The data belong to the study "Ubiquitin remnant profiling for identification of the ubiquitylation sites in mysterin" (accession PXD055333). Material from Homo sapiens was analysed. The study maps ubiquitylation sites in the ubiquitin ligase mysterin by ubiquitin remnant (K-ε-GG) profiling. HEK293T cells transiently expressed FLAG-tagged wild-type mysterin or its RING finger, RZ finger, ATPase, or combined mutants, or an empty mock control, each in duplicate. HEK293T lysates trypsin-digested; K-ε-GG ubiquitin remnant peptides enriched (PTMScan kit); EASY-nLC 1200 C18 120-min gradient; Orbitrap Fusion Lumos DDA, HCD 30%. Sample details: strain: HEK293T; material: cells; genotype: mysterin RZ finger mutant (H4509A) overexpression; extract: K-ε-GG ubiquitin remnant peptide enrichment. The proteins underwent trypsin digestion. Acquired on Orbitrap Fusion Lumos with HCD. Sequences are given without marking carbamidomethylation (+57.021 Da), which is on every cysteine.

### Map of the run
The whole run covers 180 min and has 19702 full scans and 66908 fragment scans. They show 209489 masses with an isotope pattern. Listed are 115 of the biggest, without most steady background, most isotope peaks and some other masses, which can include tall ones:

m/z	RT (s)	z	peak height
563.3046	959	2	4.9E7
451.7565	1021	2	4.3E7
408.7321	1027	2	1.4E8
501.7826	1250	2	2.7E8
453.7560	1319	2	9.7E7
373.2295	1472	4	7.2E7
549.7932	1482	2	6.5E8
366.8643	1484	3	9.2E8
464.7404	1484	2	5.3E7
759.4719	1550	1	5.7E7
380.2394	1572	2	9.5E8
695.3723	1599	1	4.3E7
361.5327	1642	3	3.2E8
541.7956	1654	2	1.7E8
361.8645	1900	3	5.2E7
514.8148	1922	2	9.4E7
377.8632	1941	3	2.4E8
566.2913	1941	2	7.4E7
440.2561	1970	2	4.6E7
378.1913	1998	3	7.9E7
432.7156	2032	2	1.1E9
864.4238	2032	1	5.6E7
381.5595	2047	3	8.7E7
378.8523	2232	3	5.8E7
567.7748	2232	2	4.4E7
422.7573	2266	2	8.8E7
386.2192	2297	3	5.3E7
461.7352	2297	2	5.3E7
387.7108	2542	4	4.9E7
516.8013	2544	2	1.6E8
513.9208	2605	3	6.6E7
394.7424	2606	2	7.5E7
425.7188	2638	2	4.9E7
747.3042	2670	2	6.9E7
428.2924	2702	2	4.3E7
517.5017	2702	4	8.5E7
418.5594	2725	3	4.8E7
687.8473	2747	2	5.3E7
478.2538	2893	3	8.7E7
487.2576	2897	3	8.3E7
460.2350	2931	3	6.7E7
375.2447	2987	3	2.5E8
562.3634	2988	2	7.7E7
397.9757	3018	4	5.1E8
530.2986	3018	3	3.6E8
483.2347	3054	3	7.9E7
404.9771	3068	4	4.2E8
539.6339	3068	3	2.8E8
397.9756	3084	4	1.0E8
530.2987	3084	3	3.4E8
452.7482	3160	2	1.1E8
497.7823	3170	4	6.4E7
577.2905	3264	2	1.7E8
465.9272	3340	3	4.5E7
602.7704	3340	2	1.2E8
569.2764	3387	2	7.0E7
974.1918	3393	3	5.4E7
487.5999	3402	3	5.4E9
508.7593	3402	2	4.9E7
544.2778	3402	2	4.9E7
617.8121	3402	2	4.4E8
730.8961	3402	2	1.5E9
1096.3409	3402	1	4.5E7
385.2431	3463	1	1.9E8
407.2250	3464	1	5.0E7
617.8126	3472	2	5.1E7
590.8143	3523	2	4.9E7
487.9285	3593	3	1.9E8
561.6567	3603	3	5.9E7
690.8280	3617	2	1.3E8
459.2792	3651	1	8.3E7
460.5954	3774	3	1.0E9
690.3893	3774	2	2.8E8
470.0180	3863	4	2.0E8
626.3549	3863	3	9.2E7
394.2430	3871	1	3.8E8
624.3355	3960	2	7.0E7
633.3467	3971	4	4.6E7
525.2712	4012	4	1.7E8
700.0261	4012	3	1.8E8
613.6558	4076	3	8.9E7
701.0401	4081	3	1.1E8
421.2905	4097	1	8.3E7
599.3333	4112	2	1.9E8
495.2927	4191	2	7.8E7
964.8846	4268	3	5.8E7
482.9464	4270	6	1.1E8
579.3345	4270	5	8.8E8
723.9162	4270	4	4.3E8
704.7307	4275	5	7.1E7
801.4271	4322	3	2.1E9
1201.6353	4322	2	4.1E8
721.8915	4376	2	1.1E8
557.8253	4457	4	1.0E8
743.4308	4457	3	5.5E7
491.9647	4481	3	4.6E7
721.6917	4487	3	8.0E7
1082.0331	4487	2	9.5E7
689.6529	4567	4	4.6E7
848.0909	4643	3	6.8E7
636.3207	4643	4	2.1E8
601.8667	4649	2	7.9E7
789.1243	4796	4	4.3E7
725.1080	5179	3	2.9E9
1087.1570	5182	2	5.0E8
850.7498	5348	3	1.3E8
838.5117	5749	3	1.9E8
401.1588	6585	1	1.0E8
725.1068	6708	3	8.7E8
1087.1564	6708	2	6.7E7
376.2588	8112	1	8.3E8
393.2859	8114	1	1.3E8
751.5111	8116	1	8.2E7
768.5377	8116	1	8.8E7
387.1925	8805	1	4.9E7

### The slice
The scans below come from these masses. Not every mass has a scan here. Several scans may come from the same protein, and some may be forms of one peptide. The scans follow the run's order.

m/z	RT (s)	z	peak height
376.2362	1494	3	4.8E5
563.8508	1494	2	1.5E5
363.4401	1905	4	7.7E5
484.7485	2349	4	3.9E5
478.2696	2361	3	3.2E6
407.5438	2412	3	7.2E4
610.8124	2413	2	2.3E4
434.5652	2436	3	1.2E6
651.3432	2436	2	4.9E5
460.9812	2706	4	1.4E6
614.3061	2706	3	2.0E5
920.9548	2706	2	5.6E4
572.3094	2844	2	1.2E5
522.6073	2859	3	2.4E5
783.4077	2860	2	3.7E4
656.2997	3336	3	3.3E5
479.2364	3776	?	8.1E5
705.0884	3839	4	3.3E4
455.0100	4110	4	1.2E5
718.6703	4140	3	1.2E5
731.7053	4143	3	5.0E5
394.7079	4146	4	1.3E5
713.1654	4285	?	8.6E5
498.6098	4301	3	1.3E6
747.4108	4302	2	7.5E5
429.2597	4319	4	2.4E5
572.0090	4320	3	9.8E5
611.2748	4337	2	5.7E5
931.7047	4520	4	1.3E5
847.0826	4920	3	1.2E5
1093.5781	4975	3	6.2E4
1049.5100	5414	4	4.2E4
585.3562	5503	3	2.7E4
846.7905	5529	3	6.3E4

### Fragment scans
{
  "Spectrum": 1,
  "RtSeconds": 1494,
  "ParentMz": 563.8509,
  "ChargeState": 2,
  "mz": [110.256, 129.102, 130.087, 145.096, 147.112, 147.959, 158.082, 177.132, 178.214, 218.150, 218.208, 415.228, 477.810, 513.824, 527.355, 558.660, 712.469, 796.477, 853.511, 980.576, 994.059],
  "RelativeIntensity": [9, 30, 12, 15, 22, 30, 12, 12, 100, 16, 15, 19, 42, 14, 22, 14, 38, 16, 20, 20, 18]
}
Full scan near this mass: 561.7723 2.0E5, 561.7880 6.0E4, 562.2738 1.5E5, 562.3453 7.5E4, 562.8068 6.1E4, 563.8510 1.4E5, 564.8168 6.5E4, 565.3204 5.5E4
Sequences that fit:
- TAK(gg)GKPVLAK (confidence 0.99)
Annotated peaks:
| m/z | ion |
|---|---|
| 129.102 | y1-H2O |
| 130.087 | y1-NH3 |
| 145.096 | a2 |
| 147.112 | y1 |
| 218.150 | y2 |
| 415.228 | b3 |
| 477.810 | y8(2+) |
| 527.355 | y5 |
| 712.469 | y7 |
| 796.477 | b7 |
| 980.576 | b9 |

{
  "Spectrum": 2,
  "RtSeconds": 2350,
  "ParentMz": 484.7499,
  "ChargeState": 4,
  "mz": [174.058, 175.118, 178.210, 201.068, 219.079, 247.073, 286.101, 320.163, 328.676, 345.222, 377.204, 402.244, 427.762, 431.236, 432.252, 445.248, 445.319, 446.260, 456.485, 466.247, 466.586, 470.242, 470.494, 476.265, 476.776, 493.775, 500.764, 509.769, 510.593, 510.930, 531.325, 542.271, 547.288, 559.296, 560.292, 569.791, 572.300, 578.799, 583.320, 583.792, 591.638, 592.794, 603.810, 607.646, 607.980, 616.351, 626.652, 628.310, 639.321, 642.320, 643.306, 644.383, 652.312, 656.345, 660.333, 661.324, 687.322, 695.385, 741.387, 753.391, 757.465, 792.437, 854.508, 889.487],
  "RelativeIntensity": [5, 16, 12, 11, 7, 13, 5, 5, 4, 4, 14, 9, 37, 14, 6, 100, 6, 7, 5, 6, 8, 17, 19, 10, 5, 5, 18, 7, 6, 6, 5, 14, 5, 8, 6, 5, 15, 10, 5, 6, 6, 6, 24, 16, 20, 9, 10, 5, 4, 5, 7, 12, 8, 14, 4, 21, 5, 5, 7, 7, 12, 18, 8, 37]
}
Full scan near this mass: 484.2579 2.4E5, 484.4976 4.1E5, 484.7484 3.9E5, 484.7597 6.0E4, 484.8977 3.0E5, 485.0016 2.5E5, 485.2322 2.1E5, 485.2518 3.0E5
Sequences that fit:
- FEPGKPPGDTHGQVGTRR (confidence 0.60)
Annotated peaks:
| m/z | ion |
|---|---|
| 175.118 | y1 |
| 320.163 | b6-NH3(2+) |
| 328.676 | b6(2+) |
| 377.204 | b7(2+) |
| 542.271 | b5-NH3 |
| 559.296 | b5 |
| 583.792 | y11-NH3(2+) |
| 639.321 | b6-NH3 |
| 656.345 | b6 |
| 753.391 | b7 |

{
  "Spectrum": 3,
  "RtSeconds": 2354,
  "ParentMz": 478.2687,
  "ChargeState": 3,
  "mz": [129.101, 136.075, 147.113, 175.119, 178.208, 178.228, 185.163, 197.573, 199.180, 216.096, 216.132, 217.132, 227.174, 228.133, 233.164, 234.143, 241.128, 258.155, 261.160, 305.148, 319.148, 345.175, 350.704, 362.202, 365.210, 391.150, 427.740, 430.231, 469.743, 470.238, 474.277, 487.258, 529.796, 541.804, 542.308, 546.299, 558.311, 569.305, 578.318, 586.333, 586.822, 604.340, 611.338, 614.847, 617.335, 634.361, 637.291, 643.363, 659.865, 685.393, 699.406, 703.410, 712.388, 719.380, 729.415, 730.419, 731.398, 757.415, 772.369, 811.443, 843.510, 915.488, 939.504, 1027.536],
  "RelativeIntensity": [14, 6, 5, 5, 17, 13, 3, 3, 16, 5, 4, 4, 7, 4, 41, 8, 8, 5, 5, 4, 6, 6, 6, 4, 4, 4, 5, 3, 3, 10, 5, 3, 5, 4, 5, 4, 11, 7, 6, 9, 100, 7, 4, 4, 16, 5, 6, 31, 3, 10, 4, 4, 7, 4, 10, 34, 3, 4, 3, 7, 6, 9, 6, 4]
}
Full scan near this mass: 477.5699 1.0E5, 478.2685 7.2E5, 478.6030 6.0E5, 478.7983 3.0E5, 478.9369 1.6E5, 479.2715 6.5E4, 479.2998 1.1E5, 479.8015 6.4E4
Sequences that fit:
- FITRPDVK(gg)QSK (confidence 0.99)
Annotated peaks:
| m/z | ion |
|---|---|
| 129.101 | y1-H2O |
| 147.113 | y1 |
| 216.096 | internal-QS |
| 216.132 | y2-H2O |
| 233.164 | a2 |
| 234.143 | y2 |
| 258.155 | internal-TR |
| 261.160 | b2 |
| 345.175 | y3-NH3 |
| 470.238 | internal-TRPD |
| 586.333 | y4-H2O |
| 586.822 | y9(2+) |
| 604.340 | y4 |
| 634.361 | y10-H2O(2+) |
| 643.363 | y10(2+) |
| 685.393 | y5-H2O |
| 703.410 | y5 |
| 811.443 | b7-H2O |
| 915.488 | y7 |

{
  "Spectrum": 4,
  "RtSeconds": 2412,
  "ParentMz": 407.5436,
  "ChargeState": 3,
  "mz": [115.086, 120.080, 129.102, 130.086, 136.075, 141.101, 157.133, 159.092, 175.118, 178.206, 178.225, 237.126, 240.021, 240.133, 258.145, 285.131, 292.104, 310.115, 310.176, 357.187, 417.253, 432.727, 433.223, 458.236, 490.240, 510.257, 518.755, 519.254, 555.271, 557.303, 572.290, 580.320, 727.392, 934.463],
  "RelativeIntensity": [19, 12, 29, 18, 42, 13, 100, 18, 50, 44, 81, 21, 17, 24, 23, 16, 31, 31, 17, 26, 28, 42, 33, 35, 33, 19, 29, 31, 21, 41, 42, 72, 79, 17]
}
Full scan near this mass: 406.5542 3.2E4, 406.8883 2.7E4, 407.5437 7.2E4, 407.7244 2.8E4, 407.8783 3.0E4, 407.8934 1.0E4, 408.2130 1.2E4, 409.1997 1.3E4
Sequences that fit:
- AIGDHFYK(gg)R (confidence 0.99)
Annotated peaks:
| m/z | ion |
|---|---|
| 120.080 | immonium F |
| 136.075 | immonium Y |
| 157.133 | a2 |
| 175.118 | y1 |
| 310.115 | internal-GDH |
| 417.253 | y2 |
| 432.727 | y5(2+) |
| 490.240 | y6(2+) |
| 518.755 | y7(2+) |
| 519.254 | y7(2+) M+1 |
| 580.320 | y3 |
| 727.392 | y4 |

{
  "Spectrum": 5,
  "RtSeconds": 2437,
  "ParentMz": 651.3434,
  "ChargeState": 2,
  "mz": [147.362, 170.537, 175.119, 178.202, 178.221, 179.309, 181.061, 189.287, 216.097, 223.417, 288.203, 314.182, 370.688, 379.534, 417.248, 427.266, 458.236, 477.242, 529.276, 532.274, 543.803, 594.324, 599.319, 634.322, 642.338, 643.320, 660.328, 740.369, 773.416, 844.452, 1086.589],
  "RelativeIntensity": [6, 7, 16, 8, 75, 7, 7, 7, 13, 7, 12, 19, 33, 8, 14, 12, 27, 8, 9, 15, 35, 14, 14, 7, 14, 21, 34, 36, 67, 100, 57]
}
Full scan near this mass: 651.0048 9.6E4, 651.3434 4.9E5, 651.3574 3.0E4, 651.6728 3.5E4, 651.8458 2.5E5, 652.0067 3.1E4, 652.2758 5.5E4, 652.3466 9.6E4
Sequences that fit:
- SQK(gg)AIQDEIR (confidence 0.99)
Annotated peaks:
| m/z | ion |
|---|---|
| 175.119 | y1 |
| 216.097 | b2 |
| 288.203 | y2 |
| 314.182 | internal-K(gg)A |
| 417.248 | y3 |
| 427.266 | internal-K(gg)AI |
| 458.236 | b3 |
| 529.276 | b4 |
| 532.274 | y4 |
| 543.803 | y8(2+) |
| 599.319 | y9-NH3(2+) |
| 642.338 | p-H2O(2+) |
| 660.328 | y5 |
| 773.416 | y6 |
| 844.452 | y7 |
| 1086.589 | y8 |

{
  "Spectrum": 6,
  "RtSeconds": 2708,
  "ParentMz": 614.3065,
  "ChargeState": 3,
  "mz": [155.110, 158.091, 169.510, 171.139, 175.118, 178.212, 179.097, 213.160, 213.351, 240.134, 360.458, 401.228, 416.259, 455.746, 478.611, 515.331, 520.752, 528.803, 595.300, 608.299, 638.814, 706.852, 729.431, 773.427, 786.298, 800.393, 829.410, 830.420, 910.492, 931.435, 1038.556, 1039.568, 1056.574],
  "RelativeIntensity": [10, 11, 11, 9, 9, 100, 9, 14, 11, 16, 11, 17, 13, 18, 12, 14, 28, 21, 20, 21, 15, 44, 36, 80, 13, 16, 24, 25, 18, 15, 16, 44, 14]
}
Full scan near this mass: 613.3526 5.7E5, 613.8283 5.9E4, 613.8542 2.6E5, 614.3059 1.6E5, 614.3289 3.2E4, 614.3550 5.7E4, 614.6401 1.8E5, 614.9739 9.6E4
Sequences that fit:
- K(gg)WHMAYHGSNVAAVR (confidence 0.90)
Annotated peaks:
| m/z | ion |
|---|---|
| 158.091 | y1-NH3 |
| 175.118 | y1 |
| 401.228 | a2 |
| 416.259 | y4 |
| 455.746 | y9(2+) |
| 515.331 | y5 |
| 608.299 | p-H2O(3+) |
| 706.852 | y13(2+) |
| 773.427 | y8 |
| 910.492 | y9 |
| 931.435 | b6 |

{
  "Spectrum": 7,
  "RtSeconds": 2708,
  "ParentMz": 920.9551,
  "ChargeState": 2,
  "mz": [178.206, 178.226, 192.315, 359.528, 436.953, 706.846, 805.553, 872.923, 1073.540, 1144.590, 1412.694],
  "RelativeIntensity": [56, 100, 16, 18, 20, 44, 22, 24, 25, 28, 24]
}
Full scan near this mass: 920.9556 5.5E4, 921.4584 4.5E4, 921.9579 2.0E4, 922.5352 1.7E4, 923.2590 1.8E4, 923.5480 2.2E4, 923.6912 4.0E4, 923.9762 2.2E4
Sequences that fit:
- K(gg)WHMAYHGSNVAAVR (confidence 0.60)
Annotated peaks:
| m/z | ion |
|---|---|
| 706.846 | y13(2+) |
| 1073.540 | y10 |
| 1144.590 | y11 |
| 1412.694 | y13 |

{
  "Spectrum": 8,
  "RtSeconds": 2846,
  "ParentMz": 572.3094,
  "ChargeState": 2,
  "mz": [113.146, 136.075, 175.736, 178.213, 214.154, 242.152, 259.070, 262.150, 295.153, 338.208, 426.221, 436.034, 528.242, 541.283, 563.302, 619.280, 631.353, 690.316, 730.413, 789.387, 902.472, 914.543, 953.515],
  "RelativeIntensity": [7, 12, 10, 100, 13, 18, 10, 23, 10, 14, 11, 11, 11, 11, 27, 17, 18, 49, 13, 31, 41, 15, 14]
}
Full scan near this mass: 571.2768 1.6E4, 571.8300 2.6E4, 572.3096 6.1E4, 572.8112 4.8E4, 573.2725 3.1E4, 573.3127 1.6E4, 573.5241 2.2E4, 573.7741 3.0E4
Sequences that fit:
- QLIVANAGDSR (confidence 0.99)
Annotated peaks:
| m/z | ion |
|---|---|
| 214.154 | a2 |
| 242.152 | b2 |
| 262.150 | y2 |
| 338.208 | b3-NH3 |
| 563.302 | p-H2O(2+) |
| 619.280 | y6 |
| 690.316 | y7 |
| 789.387 | y8 |
| 902.472 | y9 |

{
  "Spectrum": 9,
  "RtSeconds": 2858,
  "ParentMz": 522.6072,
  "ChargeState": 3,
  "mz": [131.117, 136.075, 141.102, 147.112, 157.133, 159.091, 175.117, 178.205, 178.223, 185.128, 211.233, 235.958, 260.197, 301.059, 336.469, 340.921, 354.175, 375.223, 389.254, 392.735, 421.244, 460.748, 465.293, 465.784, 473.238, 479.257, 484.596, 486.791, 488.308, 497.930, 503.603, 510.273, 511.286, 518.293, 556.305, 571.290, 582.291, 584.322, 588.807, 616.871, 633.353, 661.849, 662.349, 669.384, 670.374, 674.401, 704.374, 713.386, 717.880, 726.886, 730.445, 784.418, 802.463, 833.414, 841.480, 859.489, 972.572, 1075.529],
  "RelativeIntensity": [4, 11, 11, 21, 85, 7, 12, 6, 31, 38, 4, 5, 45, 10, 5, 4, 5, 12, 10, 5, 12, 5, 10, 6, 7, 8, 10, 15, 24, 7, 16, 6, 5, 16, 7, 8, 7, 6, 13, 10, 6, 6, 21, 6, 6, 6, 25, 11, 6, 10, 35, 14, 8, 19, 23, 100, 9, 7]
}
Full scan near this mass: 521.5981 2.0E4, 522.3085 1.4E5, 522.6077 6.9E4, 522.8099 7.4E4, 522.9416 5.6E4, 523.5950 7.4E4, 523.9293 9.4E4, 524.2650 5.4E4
Sequences that fit:
- K(gg)FTNKEWETIR (confidence 0.90)
Annotated peaks:
| m/z | ion |
|---|---|
| 159.091 | immonium W |
| 175.117 | y1 |
| 389.254 | y3 |
| 518.293 | y4 |
| 588.807 | y9(2+) |
| 662.349 | y10(2+) |
| 704.374 | y5 |
| 833.414 | y6 |

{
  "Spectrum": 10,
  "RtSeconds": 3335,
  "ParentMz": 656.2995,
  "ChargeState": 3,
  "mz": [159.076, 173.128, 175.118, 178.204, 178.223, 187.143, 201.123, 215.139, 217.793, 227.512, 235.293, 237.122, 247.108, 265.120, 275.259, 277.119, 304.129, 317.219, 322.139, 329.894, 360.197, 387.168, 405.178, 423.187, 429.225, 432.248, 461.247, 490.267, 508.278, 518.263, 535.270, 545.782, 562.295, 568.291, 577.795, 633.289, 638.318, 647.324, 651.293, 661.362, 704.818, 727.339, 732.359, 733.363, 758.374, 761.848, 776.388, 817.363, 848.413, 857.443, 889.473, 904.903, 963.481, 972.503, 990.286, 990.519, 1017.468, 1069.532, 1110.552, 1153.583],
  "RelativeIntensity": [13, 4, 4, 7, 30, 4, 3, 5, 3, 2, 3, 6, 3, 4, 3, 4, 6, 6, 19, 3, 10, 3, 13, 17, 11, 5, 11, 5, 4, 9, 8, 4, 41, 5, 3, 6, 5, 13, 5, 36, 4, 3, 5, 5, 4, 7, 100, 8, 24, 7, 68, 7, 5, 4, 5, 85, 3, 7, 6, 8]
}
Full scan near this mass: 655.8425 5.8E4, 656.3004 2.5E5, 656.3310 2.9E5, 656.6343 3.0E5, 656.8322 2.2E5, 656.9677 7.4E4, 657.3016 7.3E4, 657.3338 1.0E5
Sequences that fit:
- SAGTQGDMEK(gg)ADMVDGIK (confidence 0.85)
Annotated peaks:
| m/z | ion |
|---|---|
| 159.076 | b2 |
| 317.219 | y3 |
| 432.248 | y4 |
| 545.782 | y9(2+) |
| 761.848 | y13(2+) |
| 817.363 | y14-NH3(2+) |
| 848.413 | y8 |
| 904.903 | y16(2+) |

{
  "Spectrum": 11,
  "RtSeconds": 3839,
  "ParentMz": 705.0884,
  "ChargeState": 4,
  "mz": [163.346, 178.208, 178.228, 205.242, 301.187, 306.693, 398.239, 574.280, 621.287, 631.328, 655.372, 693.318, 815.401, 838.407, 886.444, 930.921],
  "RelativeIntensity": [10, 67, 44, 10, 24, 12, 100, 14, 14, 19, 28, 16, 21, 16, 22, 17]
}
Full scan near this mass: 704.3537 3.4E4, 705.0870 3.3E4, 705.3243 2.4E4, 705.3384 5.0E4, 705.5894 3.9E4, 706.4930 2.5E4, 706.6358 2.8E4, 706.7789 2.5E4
Sequences that fit:
- TAK(gg)GDLHYFIN(deam)GQDQGAACSGLPPGK (confidence 0.80)
Annotated peaks:
| m/z | ion |
|---|---|
| 301.187 | y3 |
| 398.239 | y4 |
| 574.280 | b9(2+) |
| 655.372 | y7 |
| 693.318 | y14(2+) |
| 815.401 | y8 |
| 886.444 | y9 |
| 930.921 | b16(2+) |

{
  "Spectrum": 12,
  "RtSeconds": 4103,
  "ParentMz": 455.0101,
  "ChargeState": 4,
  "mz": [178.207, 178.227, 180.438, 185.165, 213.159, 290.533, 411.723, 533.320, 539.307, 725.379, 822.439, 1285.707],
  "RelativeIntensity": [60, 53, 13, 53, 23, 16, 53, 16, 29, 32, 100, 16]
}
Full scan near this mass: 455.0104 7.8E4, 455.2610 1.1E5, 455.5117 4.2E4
Sequences that fit:
- LVAEK(gg)LNIPWNHIR (confidence 0.90)
Annotated peaks:
| m/z | ion |
|---|---|
| 180.438 | y4(3+) |
| 185.165 | a2 |
| 213.159 | b2 |
| 411.723 | y6(2+) |
| 539.307 | y4 |
| 725.379 | y5 |
| 822.439 | y6 |

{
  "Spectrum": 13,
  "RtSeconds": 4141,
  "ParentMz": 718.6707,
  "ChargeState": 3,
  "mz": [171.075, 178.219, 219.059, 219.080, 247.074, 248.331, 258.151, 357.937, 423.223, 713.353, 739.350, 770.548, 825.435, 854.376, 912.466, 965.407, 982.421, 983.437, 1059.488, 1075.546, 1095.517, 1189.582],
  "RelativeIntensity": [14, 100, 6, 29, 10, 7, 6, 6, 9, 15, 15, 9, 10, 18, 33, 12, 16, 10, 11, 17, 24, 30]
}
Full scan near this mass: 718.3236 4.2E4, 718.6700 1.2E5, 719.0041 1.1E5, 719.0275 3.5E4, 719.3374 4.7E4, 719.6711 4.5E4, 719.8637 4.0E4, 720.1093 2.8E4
Sequences that fit:
- K(gg)EGGGGISCVLQDGCVFEK (confidence 0.90)
Annotated peaks:
| m/z | ion |
|---|---|
| 423.223 | y3 |
| 713.353 | b7 |
| 739.350 | y6 |
| 854.376 | y7 |
| 965.407 | y8-NH3 |
| 982.421 | y8 |
| 1059.488 | b10 |
| 1095.517 | y9 |

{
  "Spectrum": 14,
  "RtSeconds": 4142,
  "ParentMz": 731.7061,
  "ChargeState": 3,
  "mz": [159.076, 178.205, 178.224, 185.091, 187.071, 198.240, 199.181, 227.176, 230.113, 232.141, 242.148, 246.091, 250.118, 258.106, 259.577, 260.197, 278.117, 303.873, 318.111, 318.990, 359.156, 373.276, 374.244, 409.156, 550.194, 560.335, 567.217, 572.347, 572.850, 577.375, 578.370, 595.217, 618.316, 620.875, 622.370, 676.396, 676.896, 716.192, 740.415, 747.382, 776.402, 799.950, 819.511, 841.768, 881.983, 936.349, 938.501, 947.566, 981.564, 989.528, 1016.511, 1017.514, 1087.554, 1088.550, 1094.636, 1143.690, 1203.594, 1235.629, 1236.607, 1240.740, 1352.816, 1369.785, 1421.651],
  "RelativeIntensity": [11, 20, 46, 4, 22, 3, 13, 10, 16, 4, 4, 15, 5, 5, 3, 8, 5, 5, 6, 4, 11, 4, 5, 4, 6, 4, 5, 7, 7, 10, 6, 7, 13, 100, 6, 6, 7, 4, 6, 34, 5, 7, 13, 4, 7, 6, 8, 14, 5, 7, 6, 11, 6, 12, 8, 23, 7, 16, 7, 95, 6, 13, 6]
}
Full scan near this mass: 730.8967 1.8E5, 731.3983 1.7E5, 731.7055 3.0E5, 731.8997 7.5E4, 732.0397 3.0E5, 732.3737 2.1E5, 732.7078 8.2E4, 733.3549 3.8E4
Sequences that fit:
- GEMNYTQEPPVQK(gg)GFLLK (confidence 0.98)
Annotated peaks:
| m/z | ion |
|---|---|
| 159.076 | a2 |
| 187.071 | b2 |
| 199.181 | internal-LL-CO |
| 227.176 | internal-LL |
| 230.113 | internal-TQ |
| 246.091 | internal-MN |
| 258.106 | internal-QE |
| 260.197 | y2 |
| 318.111 | b3 |
| 359.156 | internal-TQE |
| 373.276 | y3 |
| 374.244 | internal-FLL |
| 409.156 | internal-MNY |
| 572.347 | y9(2+) |
| 572.850 | y9(2+) M+1 |
| 577.375 | y5 |
| 595.217 | b5 |
| 620.875 | y10(2+) |
| 676.396 | y11-H2O(2+) |
| 676.896 | y11-H2O(2+) M+1 |
| 740.415 | y12-H2O(2+) |
| 799.950 | y13(2+) |
| 819.511 | y6 |
| 936.349 | b8-NH3 |
| 938.501 | y15(2+) |
| 947.566 | y7 |
| 1143.690 | y9 |
| 1240.740 | y10 |
| 1369.785 | y11 |

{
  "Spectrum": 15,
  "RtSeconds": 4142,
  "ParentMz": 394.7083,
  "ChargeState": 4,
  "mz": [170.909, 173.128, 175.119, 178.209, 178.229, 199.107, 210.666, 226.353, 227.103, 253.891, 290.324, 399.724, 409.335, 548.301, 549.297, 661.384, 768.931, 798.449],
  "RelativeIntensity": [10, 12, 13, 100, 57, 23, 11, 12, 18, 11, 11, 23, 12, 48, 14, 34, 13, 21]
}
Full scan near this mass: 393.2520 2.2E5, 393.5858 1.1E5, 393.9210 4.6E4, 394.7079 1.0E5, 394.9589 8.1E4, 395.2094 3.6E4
Sequences that fit:
- GSIPEFFHIMK(gg)R (confidence 0.90)
Annotated peaks:
| m/z | ion |
|---|---|
| 175.119 | y1 |
| 399.724 | y5(2+) |
| 548.301 | y3 |
| 661.384 | y4 |
| 798.449 | y5 |

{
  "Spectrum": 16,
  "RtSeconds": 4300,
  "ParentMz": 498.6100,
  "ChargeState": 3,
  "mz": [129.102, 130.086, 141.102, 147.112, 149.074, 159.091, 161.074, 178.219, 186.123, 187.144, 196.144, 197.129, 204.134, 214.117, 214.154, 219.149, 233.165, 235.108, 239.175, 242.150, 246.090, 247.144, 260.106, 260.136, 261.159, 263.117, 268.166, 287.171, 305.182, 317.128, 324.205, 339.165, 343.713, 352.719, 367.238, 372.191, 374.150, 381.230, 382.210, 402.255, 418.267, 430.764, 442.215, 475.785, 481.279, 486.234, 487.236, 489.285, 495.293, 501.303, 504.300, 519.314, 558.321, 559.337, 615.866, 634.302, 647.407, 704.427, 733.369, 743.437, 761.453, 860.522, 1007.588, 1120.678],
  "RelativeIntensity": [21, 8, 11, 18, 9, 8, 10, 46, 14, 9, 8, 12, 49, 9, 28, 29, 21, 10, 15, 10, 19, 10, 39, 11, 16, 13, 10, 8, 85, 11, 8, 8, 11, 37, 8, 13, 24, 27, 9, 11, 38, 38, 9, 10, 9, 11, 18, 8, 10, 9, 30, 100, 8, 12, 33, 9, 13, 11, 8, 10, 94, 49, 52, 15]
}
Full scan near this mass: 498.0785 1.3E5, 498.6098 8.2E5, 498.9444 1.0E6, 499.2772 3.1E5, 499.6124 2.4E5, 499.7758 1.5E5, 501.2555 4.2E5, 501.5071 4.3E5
Sequences that fit:
- GGMQIFVK(gg)TLTGK (confidence 0.99)
Annotated peaks:
| m/z | ion |
|---|---|
| 129.102 | y1-H2O |
| 130.086 | y1-NH3 |
| 147.112 | y1 |
| 186.123 | y2-H2O |
| 204.134 | y2 |
| 214.154 | internal-QI-CO |
| 219.149 | internal-FV-CO |
| 233.165 | internal-IF-CO |
| 242.150 | internal-QI |
| 246.090 | b3 |
| 247.144 | internal-FV |
| 260.106 | internal-MQ |
| 261.159 | internal-IF |
| 287.171 | y3-H2O |
| 305.182 | y3 |
| 317.128 | internal-GMQ |
| 374.150 | b4 |
| 381.230 | y6(2+) |
| 418.267 | y4 |
| 430.764 | y7(2+) |
| 487.236 | b5 |
| 489.285 | internal-FVK(gg) |
| 495.293 | y8-H2O(2+) |
| 501.303 | y5-H2O |
| 504.300 | y8(2+) |
| 519.314 | y5 |
| 615.866 | y10-H2O(2+) |
| 634.302 | b6 |
| 733.369 | b7 |
| 743.437 | y6-H2O |
| 761.453 | y6 |
| 860.522 | y7 |
| 1007.588 | y8 |
| 1120.678 | y9 |

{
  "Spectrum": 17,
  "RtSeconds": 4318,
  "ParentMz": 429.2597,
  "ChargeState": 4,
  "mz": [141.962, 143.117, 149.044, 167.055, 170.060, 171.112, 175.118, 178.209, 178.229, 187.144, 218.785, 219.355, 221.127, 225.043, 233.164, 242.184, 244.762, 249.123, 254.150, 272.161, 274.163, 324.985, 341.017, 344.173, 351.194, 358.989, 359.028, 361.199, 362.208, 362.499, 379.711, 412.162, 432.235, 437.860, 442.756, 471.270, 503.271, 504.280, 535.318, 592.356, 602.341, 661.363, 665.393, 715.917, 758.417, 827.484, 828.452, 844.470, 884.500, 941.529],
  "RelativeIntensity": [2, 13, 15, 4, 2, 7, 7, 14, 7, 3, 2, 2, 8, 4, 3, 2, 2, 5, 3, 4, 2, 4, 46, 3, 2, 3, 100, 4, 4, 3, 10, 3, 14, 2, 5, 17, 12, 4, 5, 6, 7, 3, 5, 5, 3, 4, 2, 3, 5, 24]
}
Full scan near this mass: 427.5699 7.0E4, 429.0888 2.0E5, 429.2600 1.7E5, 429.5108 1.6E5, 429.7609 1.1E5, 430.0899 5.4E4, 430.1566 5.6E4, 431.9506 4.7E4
Sequences that fit:
- LGLTFLKPK(gg)VAAWR (confidence 0.98)
Annotated peaks:
| m/z | ion |
|---|---|
| 143.117 | a2 |
| 171.112 | b2 |
| 175.118 | y1 |
| 254.150 | internal-GLT-H2O |
| 272.161 | internal-GLT |
| 344.173 | y2-NH3 |
| 361.199 | y2 |
| 362.208 | internal-LTF |
| 432.235 | y3 |
| 471.270 | y7(2+) |
| 503.271 | y4 |
| 535.318 | y8(2+) |
| 602.341 | y5 |
| 665.393 | y10(2+) |
| 715.917 | y11(2+) |
| 941.529 | y7 |

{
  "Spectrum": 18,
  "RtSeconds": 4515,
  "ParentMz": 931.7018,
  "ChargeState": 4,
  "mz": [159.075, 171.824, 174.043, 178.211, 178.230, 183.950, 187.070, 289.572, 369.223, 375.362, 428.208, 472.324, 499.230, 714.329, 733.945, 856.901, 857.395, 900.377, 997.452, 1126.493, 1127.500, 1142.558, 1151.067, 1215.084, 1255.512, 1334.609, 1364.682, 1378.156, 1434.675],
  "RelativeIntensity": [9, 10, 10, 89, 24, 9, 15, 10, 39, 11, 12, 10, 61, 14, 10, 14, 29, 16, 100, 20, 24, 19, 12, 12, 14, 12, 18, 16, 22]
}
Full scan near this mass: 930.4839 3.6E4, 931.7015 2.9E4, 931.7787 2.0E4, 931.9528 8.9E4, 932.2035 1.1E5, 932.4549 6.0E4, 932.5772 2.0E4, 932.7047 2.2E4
Sequences that fit:
- GELGAGTASILSCRPLK(gg)GEPGVGFEEPGENCAPPR (confidence 0.60)
Annotated peaks:
| m/z | ion |
|---|---|
| 159.075 | a2 |
| 187.070 | b2 |
| 369.223 | y3 |
| 428.208 | b5 |
| 499.230 | y9(2+) |
| 714.329 | y6 |
| 856.901 | y16(2+) |
| 997.452 | y9 |
| 1126.493 | y10 |
| 1127.500 | y10 M+1 |
| 1255.512 | y11 |

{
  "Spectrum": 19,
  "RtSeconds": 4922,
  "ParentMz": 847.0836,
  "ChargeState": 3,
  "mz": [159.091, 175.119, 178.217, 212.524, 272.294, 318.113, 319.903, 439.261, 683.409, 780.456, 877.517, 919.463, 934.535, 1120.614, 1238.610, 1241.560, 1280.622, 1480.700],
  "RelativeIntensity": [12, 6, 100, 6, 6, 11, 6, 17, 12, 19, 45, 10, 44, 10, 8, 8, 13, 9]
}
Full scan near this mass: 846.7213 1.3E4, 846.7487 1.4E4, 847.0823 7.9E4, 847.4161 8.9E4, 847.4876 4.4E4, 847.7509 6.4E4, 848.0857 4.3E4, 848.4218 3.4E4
Sequences that fit:
- ADMVDGIK(gg)ESVCWGPPPAASPLK (confidence 0.90)
Annotated peaks:
| m/z | ion |
|---|---|
| 159.091 | immonium W |
| 318.113 | b3 |
| 439.261 | y9(2+) |
| 683.409 | y7 |
| 780.456 | y8 |
| 877.517 | y9 |
| 919.463 | y16(2+) |
| 934.535 | y10 |
| 1120.614 | y11 |
| 1241.560 | b11-H2O |
| 1280.622 | y12 |

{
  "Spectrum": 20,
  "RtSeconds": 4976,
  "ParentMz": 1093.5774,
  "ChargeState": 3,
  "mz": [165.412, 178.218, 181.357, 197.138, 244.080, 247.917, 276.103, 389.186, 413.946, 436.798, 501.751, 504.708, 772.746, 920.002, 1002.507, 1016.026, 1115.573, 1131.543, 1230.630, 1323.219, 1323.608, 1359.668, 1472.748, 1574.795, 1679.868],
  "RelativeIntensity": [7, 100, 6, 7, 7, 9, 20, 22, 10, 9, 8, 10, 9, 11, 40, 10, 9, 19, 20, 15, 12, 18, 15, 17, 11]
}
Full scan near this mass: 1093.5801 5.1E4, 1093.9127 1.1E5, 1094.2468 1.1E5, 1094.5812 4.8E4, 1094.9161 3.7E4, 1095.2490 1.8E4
Sequences that fit:
- GGM(ox)QIFVKTLTGK(gg)TITLEVEPSDTIENVK (confidence 0.30)
- GGM(ox)QIFVK(gg)TLTGKTITLEVEPSDTIENVK (confidence 0.30)
Too few site-determining ions to place the modification firmly.
Annotated peaks for the leading candidate:
| m/z | ion |
|---|---|
| 389.186 | internal-M(ox)QI |
| 501.751 | y9(2+) |
| 1002.507 | y9 |
| 1131.543 | y10 |
| 1230.630 | y11 |
| 1359.668 | y12 |
| 1472.748 | y13 |

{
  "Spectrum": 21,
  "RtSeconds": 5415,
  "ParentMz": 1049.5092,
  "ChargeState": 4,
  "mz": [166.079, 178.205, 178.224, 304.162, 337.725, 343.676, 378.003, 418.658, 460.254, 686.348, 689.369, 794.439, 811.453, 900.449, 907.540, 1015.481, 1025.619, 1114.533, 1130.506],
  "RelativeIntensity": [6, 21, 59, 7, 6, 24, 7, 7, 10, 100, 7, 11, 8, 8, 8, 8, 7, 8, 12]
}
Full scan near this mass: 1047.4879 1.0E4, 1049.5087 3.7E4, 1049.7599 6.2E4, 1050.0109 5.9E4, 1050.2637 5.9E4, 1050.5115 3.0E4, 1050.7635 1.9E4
Sequences that fit:
- SLAANLQLLTQGQSEQK(gg)PLILTEDDDEDDDVPEGVER (confidence 0.60)
Annotated peaks:
| m/z | ion |
|---|---|
| 304.162 | y2 |
| 343.676 | y6(2+) |
| 460.254 | y4 |
| 686.348 | y6 |
| 794.439 | b8-NH3 |
| 811.453 | b8 |
| 900.449 | y8 |
| 907.540 | b9-NH3 |
| 1015.481 | y9 |
| 1025.619 | b10 |
| 1130.506 | y10 |

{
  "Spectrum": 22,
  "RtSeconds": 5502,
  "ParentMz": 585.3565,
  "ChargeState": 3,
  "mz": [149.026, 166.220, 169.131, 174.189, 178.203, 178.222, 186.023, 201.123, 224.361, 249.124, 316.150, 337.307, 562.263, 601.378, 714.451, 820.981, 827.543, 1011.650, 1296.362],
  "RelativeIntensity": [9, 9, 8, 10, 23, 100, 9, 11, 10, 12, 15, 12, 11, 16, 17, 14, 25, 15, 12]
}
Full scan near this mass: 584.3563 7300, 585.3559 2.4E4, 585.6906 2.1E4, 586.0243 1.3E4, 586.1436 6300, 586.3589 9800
Sequences that fit:
- LSDLVNTAILIALNKR (confidence 0.90)
Annotated peaks:
| m/z | ion |
|---|---|
| 201.123 | b2 |
| 316.150 | b3 |
| 601.378 | y5 |
| 714.451 | y6 |
| 820.981 | y15(2+) |
| 827.543 | y7 |
| 1011.650 | y9 |

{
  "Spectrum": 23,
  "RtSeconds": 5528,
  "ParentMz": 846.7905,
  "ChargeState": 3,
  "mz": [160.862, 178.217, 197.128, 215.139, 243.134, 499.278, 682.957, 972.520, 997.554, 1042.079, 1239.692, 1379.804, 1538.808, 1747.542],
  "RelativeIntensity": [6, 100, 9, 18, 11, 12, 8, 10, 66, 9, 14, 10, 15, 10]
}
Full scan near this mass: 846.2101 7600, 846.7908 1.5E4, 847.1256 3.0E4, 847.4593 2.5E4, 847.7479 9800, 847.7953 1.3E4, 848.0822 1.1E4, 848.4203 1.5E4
Sequences that fit:
- EIVDPLYGIAEVEIPNIQK(gg)QR (confidence 0.60)
Annotated peaks:
| m/z | ion |
|---|---|
| 215.139 | a2 |
| 243.134 | b2 |
| 499.278 | y7(2+) |
| 997.554 | y7 |
| 1239.692 | y9 |
| 1538.808 | y12 |

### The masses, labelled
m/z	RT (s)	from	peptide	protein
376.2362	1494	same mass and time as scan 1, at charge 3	TAK(gg)GKPVLAK	AASDHPPT
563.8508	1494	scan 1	TAK(gg)GKPVLAK	AASDHPPT
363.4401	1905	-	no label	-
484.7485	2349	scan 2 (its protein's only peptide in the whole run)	FEPGKPPGDTHGQVGTRR (uncertain)	ACVR2B, if the peptide is right (rests on one peptide)
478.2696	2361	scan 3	FITRPDVK(gg)QSK	TBCD
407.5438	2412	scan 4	AIGDHFYK(gg)R	PPM1G
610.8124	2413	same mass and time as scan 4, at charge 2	AIGDHFYK(gg)R	PPM1G
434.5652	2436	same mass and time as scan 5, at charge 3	SQK(gg)AIQDEIR	MAD2L1
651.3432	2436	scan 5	SQK(gg)AIQDEIR	MAD2L1
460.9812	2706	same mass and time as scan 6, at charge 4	K(gg)WHMAYHGSNVAAVR	NEURL4
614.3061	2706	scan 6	K(gg)WHMAYHGSNVAAVR	NEURL4
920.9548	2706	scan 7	K(gg)WHMAYHGSNVAAVR (uncertain)	NEURL4, if the peptide is right
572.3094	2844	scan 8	QLIVANAGDSR	PPM1G
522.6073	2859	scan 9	K(gg)FTNKEWETIR	AASDHPPT
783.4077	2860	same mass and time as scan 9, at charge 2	K(gg)FTNKEWETIR	AASDHPPT
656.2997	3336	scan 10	SAGTQGDMEK(gg)ADMVDGIK	NEURL4
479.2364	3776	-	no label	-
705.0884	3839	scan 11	TAK(gg)GDLHYFIN(deam)GQDQGAACSGLPPGK (uncertain)	NEURL4, if the peptide is right
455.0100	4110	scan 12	LVAEK(gg)LNIPWNHIR	AASDHPPT
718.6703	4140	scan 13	K(gg)EGGGGISCVLQDGCVFEK	CPOX
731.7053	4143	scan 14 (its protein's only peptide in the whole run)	GEMNYTQEPPVQK(gg)GFLLK	OSBPL3 (rests on one peptide)
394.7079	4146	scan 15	GSIPEFFHIMK(gg)R	AASDHPPT
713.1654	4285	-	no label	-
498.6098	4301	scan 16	GGMQIFVK(gg)TLTGK	UBC (or a close relative)
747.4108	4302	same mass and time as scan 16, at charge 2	GGMQIFVK(gg)TLTGK	UBC (or a close relative)
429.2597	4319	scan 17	LGLTFLKPK(gg)VAAWR	TBCD
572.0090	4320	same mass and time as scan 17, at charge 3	LGLTFLKPK(gg)VAAWR	TBCD
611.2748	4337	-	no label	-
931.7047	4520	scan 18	GELGAGTASILSCRPLK(gg)GEPGVGFEEPGENCAPPR (uncertain)	NEURL4, if the peptide is right
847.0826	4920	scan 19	ADMVDGIK(gg)ESVCWGPPPAASPLK	NEURL4
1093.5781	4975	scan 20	GGM(ox)QIFVKTLTGK(gg)TITLEVEPSDTIENVK (only a guess)	UBC (or a close relative), if the peptide is right
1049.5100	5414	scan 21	SLAANLQLLTQGQSEQK(gg)PLILTEDDDEDDDVPEGVER (uncertain)	TBCD, if the peptide is right
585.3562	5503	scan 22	LSDLVNTAILIALNKR	NUP133
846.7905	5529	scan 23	EIVDPLYGIAEVEIPNIQK(gg)QR (uncertain)	ARHGAP17, if the peptide is right

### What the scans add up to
- Scans 1, 9, 12 and 15: 4 peptides of L-aminoadipate-semialdehyde dehydrogenase-phosphopantetheinyl transferase (AASDHPPT, Q9NRN7). These scans cover residues 70-83, 87-96 and 139-161 of its 309 residues.
- Scans 3 and 17: 2 peptides of Tubulin-specific chaperone D (TBCD, Q9BTW9). These scans cover residues 214-224 and 304-317 of its 1192 residues. Scan 21 may belong here too.
- Scans 4 and 8: 2 peptides of Protein phosphatase 1G (PPM1G, O15355). These scans cover residues 340-350 and 399-407 of its 546 residues.
- Scans 6, 10 and 19: 3 peptides of Neuralized-like protein 4 (NEURL4, Q96JN8). These scans cover residues 1303-1335 and 1415-1429 of its 1562 residues. Scans 7, 11 and 18 may belong here too.